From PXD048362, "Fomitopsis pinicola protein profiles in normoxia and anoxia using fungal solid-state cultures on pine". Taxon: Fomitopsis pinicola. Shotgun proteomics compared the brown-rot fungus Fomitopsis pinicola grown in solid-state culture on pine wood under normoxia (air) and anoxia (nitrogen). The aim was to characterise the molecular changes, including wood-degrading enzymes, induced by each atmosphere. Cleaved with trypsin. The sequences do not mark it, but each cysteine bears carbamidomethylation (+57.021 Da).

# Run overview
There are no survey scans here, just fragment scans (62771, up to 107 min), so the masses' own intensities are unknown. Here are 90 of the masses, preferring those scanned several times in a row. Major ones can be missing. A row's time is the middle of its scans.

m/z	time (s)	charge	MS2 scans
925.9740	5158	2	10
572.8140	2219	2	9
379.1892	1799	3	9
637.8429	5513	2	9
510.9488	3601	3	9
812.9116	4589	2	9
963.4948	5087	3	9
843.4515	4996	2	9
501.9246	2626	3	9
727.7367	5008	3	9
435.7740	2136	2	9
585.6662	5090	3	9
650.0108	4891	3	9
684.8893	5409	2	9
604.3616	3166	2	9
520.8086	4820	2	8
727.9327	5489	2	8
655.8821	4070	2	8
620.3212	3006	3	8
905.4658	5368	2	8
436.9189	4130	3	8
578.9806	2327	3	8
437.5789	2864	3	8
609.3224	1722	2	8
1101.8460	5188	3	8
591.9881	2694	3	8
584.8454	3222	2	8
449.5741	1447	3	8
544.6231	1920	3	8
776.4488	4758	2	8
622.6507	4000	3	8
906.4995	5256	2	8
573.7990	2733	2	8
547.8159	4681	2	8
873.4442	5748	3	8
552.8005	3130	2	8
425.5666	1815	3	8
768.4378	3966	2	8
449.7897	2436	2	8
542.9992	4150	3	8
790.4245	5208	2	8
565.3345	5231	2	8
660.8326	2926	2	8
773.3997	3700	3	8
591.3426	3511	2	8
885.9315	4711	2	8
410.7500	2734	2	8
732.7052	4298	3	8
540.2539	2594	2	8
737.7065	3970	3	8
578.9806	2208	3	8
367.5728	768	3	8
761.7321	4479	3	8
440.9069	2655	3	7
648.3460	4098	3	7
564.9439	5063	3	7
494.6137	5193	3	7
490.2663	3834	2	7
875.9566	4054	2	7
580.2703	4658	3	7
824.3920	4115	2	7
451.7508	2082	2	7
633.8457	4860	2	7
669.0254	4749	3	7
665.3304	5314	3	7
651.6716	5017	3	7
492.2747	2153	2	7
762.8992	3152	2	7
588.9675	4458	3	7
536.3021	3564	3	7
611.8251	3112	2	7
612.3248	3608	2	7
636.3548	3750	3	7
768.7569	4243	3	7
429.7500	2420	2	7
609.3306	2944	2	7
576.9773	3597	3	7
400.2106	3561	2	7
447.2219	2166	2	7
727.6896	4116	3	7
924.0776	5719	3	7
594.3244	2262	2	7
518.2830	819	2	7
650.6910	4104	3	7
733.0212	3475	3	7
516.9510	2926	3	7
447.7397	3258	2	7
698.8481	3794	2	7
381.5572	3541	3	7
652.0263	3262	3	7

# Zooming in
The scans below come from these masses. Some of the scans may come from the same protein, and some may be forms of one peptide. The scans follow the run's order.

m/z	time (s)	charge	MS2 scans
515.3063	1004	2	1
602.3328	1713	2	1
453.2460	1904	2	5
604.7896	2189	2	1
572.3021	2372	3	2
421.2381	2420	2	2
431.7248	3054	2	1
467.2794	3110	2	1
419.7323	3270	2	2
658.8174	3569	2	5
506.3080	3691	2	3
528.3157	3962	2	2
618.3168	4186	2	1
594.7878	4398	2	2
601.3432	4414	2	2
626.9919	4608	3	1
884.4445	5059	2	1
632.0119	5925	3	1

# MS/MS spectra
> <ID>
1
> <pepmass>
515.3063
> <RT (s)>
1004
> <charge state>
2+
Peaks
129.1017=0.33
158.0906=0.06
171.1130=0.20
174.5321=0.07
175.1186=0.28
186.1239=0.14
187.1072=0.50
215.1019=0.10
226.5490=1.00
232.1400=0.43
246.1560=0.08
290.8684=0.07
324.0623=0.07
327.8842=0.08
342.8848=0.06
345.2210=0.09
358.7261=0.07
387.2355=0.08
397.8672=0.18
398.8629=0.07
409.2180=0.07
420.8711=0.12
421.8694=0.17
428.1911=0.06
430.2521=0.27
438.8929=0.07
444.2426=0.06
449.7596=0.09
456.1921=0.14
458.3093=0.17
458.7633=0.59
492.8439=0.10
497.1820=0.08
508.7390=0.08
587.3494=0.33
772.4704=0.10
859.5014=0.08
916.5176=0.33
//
Peak assignments:
- 175.1186: y1+ +R
- 246.1560: y2+ +A
- 345.2210: y3+ +V
- 458.3093: y4+ +L
- 587.3494: y5+ +E
- 772.4704: y7+ +GK
- 859.5014: y8+ +S
- 430.2521: y8++
- 916.5176: y9+ +G
- 458.7633: y9++
- 171.1130: b2+ +IG
- 158.0906: y1-NH3+
- 449.7596: y9-H2O++
Suggested sequence: IGSGKELVAR, 0.99

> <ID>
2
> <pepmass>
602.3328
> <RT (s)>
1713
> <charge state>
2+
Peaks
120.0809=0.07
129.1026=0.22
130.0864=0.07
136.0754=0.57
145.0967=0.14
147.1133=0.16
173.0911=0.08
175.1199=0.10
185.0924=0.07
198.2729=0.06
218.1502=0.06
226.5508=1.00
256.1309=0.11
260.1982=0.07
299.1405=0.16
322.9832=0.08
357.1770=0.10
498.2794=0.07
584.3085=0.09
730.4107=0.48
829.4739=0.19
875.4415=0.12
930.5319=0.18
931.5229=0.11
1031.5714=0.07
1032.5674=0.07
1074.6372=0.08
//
Peak assignments:
- 147.1133: y1+ +K
- 260.1982: y2+ +L
- 730.4107: y7+
- 829.4739: y8+ +V
- 930.5319: y9+ +T
- 1031.5714: y10+ +T
- 173.0911: b2+ +AT
- 129.1026: y1-H2O+
- 130.0864: y1-NH3+
- 256.1309: b3-H2O+
- 357.1770: b4-H2O+
- 145.0967: a2+
- 1032.5674: y10+ 13C
Suggested sequence: ATTTVGENVALK, 0.99

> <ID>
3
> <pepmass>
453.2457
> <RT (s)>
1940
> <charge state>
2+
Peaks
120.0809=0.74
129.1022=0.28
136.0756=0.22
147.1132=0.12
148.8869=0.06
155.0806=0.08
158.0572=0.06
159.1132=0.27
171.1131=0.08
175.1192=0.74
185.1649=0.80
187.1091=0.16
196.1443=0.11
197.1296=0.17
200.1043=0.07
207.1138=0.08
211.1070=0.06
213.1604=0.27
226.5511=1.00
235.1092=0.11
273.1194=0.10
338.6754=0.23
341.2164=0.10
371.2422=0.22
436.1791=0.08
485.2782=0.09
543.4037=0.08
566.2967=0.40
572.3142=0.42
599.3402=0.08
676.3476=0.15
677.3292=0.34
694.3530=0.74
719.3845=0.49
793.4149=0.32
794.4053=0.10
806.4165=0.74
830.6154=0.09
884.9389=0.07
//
Peak assignments:
- 175.1192: y1+ +R
- 371.2422: y3+ +PV
- 485.2782: y4+ +N
- 572.3142: y5+ +S
- 719.3845: y6+ +F
- 806.4165: y7+ +S
- 187.1091: b2+ +VS
- 159.1132: a2+
- 120.0809: immonium F
Suggested sequence: VSFSNPVR, 0.99

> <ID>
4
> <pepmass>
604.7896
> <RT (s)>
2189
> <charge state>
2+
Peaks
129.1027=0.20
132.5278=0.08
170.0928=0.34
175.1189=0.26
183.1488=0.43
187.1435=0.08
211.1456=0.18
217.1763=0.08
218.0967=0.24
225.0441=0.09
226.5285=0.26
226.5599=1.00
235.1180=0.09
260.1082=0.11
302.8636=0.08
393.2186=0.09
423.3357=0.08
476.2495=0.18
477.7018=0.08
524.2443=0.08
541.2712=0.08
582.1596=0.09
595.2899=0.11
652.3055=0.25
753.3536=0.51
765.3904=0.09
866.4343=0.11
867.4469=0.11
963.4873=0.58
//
Peak assignments:
- 175.1189: y1+ +R
- 524.2443: y4+ +AYD
- 595.2899: y5+ +A
- 652.3055: y6+ +G
- 753.3536: y7+ +T
- 866.4343: y8+ +I
- 963.4873: y9+ +P
- 218.0967: a2+
Suggested sequence: NMPITGAAYDR, 0.99

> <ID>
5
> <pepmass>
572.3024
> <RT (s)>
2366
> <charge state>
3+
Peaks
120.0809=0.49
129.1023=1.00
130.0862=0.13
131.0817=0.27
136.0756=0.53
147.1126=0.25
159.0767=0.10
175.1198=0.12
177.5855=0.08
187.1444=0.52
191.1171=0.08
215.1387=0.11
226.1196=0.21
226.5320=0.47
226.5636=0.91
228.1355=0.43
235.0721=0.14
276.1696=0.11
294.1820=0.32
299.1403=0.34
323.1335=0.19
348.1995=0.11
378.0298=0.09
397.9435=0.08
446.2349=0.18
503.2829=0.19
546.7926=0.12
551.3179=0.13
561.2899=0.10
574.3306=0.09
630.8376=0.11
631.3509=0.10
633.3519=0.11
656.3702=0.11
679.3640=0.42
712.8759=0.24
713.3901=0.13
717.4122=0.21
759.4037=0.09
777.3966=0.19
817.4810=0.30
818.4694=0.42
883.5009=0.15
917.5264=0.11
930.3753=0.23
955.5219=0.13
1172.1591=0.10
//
Peak assignments:
- 147.1126: y1+ +K
- 294.1820: y2+ +F
- 551.3179: y5+ +TGV
- 955.5219: y9+
- 546.7926: y10++ +H
- 630.8376: y12++ +PA
- 679.3640: y13++ +P
- 129.1023: y1-H2O+
- 130.0862: y1-NH3+
- 276.1696: y2-H2O+
- 633.3519: y6-NH3+
- 120.0809: immonium F
Suggested sequence: DNKPPAHSAFVTGVFK, 0.90

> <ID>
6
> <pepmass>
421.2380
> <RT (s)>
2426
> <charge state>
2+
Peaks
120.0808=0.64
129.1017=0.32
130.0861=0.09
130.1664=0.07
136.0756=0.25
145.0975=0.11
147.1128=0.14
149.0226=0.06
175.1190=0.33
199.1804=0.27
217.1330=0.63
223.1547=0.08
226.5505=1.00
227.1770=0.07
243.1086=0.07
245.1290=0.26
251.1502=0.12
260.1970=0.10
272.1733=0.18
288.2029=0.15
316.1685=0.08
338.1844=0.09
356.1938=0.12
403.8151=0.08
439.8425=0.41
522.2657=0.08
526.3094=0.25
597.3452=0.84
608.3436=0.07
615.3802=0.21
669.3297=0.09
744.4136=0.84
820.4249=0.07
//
Peak assignments:
- 175.1190: y1+ +R
- 288.2029: y2+ +L
- 526.3094: y4+ +TH
- 597.3452: y5+ +A
- 744.4136: y6+ +F
- 245.1290: b2+ +PF
- 316.1685: b3+ +A
- 217.1330: a2+
- 223.1547: int HL-CO
- 251.1502: int HL
- 120.0808: immonium F
Suggested sequence: PFATHLR, 0.98

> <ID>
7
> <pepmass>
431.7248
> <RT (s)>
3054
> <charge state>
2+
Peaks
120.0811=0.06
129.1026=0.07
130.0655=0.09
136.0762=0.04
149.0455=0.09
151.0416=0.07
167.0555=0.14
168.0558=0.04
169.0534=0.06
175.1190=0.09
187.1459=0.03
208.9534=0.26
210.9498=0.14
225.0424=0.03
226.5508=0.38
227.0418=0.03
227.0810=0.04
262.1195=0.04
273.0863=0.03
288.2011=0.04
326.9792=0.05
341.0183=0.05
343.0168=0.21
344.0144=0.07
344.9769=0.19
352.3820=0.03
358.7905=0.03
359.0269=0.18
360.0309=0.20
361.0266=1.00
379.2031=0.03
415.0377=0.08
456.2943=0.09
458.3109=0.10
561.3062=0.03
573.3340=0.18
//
Peak assignments: nothing assigned
Suggested sequence: unknown

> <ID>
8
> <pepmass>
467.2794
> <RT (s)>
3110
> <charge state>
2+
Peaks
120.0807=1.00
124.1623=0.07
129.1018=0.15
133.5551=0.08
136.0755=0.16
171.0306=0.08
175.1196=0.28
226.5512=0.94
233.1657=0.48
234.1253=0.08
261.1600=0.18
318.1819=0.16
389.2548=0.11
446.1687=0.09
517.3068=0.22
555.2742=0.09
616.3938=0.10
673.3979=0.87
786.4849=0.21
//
Peak assignments:
- 175.1196: y1+ +R
- 389.2548: y3+ +TL
- 517.3068: y4+ +Q
- 673.3979: y6+ +GV
- 786.4849: y7+ +L
- 261.1600: b2+ +FL
- 318.1819: b3+ +G
- 233.1657: a2+
- 120.0807: immonium F
Suggested sequence: FLGVQTLR, 0.99

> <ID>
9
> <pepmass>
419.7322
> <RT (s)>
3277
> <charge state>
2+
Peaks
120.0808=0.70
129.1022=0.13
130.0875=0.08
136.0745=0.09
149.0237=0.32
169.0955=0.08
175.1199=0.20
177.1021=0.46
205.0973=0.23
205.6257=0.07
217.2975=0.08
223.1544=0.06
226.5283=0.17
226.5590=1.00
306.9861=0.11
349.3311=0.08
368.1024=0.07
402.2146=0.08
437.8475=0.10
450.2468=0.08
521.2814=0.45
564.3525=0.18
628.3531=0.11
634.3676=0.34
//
Peak assignments:
- 175.1199: y1+ +R
- 450.2468: y3+ +QF
- 521.2814: y4+ +A
- 634.3676: y5+ +L
- 205.0973: b2+ +GF
- 177.1021: a2+
- 120.0808: immonium F
Suggested sequence: GFLAQFR, 0.95

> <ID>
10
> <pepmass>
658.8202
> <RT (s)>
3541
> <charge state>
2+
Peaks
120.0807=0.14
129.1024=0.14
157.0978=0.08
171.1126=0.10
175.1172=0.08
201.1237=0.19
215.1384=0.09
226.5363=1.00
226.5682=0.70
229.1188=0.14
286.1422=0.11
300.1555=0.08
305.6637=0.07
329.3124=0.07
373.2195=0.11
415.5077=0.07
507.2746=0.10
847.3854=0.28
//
Peak assignments:
- 175.1172: y1+ +R
- 373.2195: y3+ +PT
- 847.3854: y7+
- 171.1126: b2+ +VA
- 286.1422: b3+ +D
Suggested sequence: VADLAPMMDPTR, 0.90

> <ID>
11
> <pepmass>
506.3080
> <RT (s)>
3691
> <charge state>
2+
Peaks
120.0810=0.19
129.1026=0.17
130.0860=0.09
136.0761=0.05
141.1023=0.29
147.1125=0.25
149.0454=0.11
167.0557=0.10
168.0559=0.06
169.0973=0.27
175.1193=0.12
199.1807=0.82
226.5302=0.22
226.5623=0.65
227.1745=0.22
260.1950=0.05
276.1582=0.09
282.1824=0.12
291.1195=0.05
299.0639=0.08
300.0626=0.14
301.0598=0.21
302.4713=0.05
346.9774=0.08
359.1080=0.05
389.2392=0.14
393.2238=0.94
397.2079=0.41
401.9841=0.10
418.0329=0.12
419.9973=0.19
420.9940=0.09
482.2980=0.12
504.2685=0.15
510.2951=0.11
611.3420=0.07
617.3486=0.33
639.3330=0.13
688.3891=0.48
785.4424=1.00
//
Peak assignments:
- 147.1125: y1+ +K
- 276.1582: y2+ +E
- 389.2392: y3+ +L
- 504.2685: y4+ +D
- 617.3486: y5+ +L
- 688.3891: y6+ +A
- 785.4424: y7+ +P
- 393.2238: y7++
- 227.1745: b2+ +IL
- 129.1026: y1-H2O+
- 130.0860: y1-NH3+
- 199.1807: a2+
- 141.1023: int PA-CO
- 169.0973: int PA
- 282.1824: int LPA
- 397.2079: int PALD
- 510.2951: int PALDL
- 639.3330: int PALDLE
Suggested sequence: ILPALDLEK, 0.99

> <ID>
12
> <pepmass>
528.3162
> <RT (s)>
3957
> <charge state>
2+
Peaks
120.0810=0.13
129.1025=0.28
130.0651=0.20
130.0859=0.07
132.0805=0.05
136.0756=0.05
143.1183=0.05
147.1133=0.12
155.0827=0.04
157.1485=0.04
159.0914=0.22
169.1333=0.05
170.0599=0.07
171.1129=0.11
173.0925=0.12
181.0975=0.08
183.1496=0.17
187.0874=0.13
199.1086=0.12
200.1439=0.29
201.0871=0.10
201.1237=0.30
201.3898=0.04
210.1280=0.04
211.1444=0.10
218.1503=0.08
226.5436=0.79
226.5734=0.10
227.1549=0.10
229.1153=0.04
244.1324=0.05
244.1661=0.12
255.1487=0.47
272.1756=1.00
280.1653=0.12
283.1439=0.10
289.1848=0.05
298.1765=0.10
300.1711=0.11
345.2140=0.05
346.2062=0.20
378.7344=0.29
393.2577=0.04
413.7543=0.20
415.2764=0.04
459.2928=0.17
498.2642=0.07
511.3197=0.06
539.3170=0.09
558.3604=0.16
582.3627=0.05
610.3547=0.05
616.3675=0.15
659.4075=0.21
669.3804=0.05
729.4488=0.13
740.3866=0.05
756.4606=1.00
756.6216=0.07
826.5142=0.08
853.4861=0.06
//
Peak assignments:
- 147.1133: y1+ +K
- 218.1503: y2+ +A
- 289.1848: y3+ +A
- 346.2062: y4+ +G
- 459.2928: y5+ +L
- 558.3604: y6+ +V
- 659.4075: y7+ +T
- 756.4606: y8+ +P
- 378.7344: y8++
- 300.1711: b2+ +WL
- 498.2642: b4+ +PT
- 129.1025: y1-H2O+
- 130.0859: y1-NH3+
- 201.1237: y2-NH3+
- 272.1756: a2+
- 143.1183: int LG-CO
- 171.1129: int LG
- 181.0975: int PT-H2O
- 183.1496: int LP-CO
- 199.1086: int PT
- 211.1444: int LP
- 280.1653: int PTV-H2O
- 298.1765: int PTV
- 539.3170: int PTVLGA
- 159.0914: immonium W
Suggested sequence: WLPTVLGAAK, 0.99

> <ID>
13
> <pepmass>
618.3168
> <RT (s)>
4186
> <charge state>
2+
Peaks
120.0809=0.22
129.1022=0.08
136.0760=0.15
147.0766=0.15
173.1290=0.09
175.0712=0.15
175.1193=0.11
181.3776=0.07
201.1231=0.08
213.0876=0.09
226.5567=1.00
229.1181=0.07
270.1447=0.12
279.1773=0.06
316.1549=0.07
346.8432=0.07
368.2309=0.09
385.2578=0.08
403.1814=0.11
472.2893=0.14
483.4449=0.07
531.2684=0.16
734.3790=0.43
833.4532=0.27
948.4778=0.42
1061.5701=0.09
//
Peak assignments:
- 175.1193: y1+ +R
- 385.2578: y3+ +PL
- 472.2893: y4+ +S
- 734.3790: y6+ +DF
- 833.4532: y7+ +V
- 948.4778: y8+ +D
- 1061.5701: y9+ +L
- 175.0712: b2+ +SS
- 403.1814: b4+ +LD
- 368.2309: y3-NH3+
- 270.1447: b3-H2O+
- 147.0766: a2+
- 173.1290: int SL-CO
- 201.1231: int SL
- 229.1181: int LD
- 120.0809: immonium F
Suggested sequence: SSLDVDFSPLR, 0.99

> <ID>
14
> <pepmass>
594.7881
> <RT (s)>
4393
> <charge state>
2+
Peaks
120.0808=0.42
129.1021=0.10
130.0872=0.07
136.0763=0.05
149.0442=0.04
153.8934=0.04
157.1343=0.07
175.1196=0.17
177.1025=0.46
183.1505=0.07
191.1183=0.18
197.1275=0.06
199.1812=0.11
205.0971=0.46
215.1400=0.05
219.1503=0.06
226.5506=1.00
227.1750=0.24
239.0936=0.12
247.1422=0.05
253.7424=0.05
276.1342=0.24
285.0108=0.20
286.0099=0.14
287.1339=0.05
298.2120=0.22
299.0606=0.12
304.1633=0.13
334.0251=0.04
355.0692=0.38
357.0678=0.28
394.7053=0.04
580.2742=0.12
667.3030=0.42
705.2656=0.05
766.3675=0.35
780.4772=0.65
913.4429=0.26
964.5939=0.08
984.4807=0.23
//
Peak assignments:
- 175.1196: y1+ +R
- 304.1633: y2+ +E
- 580.2742: y4+ +FE
- 667.3030: y5+ +S
- 766.3675: y6+ +V
- 913.4429: y7+ +F
- 984.4807: y8+ +A
- 205.0971: b2+ +GF
- 276.1342: b3+ +A
- 287.1339: y2-NH3+
- 177.1025: a2+
- 219.1503: int FV-CO
- 247.1422: int FV
- 120.0808: immonium F
Suggested sequence: GFAFVSFEER, 0.99

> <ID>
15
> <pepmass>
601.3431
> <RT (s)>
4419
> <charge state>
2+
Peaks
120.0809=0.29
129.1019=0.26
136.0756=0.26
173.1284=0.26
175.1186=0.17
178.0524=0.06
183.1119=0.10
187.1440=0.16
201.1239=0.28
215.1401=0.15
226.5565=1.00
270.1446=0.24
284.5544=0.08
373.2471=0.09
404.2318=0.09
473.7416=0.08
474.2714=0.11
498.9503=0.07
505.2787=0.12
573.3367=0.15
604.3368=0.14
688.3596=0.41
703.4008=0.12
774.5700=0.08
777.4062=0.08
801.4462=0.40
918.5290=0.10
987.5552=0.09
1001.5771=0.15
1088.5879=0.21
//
Peak assignments: nothing assigned
Suggested sequence: none found

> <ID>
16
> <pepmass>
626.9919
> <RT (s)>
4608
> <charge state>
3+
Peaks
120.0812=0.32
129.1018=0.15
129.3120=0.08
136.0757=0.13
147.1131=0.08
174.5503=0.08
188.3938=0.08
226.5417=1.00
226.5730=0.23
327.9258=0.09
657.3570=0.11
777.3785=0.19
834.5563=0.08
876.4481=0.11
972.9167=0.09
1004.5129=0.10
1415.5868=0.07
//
Peak assignments:
- 147.1131: y1+ +K
- 777.3785: y6+
- 876.4481: y7+ +V
- 1004.5129: y8+ +Q
- 657.3570: b7+
- 129.1018: y1-H2O+
- 120.0812: immonium F
Suggested sequence: AADKSALFAQVSDEIWK, 0.90

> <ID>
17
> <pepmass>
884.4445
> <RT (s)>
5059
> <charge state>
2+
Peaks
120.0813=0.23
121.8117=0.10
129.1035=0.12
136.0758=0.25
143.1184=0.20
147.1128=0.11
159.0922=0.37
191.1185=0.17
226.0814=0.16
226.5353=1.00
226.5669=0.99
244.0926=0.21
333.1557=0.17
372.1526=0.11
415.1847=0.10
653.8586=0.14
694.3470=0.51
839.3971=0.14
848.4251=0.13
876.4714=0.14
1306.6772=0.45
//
Peak assignments:
- 147.1128: y1+ +K
- 876.4714: y8+
- 1306.6772: y12+
- 653.8586: y12++
- 333.1557: b3+ +AFN
- 129.1035: y1-H2O+
- 191.1185: a2+
- 120.0813: immonium F
- 136.0758: immonium Y
Suggested sequence: AFNEPGYLETLTGLDK, 0.90

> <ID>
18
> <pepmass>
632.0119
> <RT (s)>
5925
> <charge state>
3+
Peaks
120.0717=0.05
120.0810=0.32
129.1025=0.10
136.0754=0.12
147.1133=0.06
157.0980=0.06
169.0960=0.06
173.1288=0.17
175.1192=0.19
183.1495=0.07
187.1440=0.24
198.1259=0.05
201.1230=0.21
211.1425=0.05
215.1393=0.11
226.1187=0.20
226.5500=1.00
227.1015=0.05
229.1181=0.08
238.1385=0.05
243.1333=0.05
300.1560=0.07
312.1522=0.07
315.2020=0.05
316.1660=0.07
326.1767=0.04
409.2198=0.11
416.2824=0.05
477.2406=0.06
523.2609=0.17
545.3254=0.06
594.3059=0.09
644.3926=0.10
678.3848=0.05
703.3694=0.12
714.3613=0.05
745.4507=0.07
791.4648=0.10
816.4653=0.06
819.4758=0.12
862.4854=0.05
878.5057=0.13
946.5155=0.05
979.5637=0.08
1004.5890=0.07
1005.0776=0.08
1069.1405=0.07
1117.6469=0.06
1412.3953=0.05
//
Peak assignments: nothing assigned
Suggested sequence: unidentified

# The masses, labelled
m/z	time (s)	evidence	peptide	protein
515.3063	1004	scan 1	IGSGKELVAR	Peptidase A1 domain-containing protein (S8FDJ0)
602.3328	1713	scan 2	ATTTVGENVALK	TIF35
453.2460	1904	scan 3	VSFSNPVR	Ubiquitin-like modifier-activating enzyme ATG7 (S8EGC3)
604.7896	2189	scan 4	NMPITGAAYDR	Ubiquitin-like modifier-activating enzyme ATG7 (S8EGC3)
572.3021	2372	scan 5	DNKPPAHSAFVTGVFK	Ubiquitin-like modifier-activating enzyme ATG7 (S8EGC3)
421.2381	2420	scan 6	PFATHLR	Peptidase A1 domain-containing protein (S8FDJ0)
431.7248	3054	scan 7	not assigned	-
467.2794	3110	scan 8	FLGVQTLR	Zn-dependent exopeptidase (S8DVZ8)
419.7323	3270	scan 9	GFLAQFR	Ubiquitin-like modifier-activating enzyme ATG7 (S8EGC3)
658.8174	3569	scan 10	VADLAPMMDPTR	Ubiquitin-like modifier-activating enzyme ATG7 (S8EGC3)
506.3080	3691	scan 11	ILPALDLEK	Ubiquitin-like modifier-activating enzyme ATG7 (S8EGC3)
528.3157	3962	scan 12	WLPTVLGAAK	Ubiquitin-like modifier-activating enzyme ATG7 (S8EGC3)
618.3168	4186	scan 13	SSLDVDFSPLR	Zn-dependent exopeptidase (S8DVZ8)
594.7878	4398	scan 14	GFAFVSFEER	TIF35
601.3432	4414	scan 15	not assigned	-
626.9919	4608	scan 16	AADKSALFAQVSDEIWK	Ubiquitin-like modifier-activating enzyme ATG7 (S8EGC3)
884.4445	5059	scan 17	AFNEPGYLETLTGLDK	Ubiquitin-like modifier-activating enzyme ATG7 (S8EGC3)
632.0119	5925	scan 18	not assigned	-

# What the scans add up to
- Scans 1 and 6: 2 peptides of Peptidase A1 domain-containing protein (FOMPIDRAFT_60461, S8FDJ0, Fomitopsis schrenkii). These scans cover residues 11-27 of its 435 residues.
- Scans 2 and 14: 2 peptides of Eukaryotic translation initiation factor 3 subunit G (TIF35, S8DL42, Fomitopsis schrenkii). These scans cover residues 89-100 and 253-262 of its 293 residues.
- Scans 3, 4, 5, 9, 10, 11, 12, 16 and 17: 9 peptides of Ubiquitin-like modifier-activating enzyme ATG7 (FOMPIDRAFT_1022889, S8EGC3, Fomitopsis schrenkii). These scans cover residues 73-88, 98-114, 308-319, 336-344, 382-389, 472-481, 601-618 and 641-656 of its 682 residues.
- Scans 8 and 13: 2 peptides of Zn-dependent exopeptidase (FOMPIDRAFT_1132669, S8DVZ8, Fomitopsis schrenkii). These scans cover residues 646-653 and 685-695 of its 920 residues.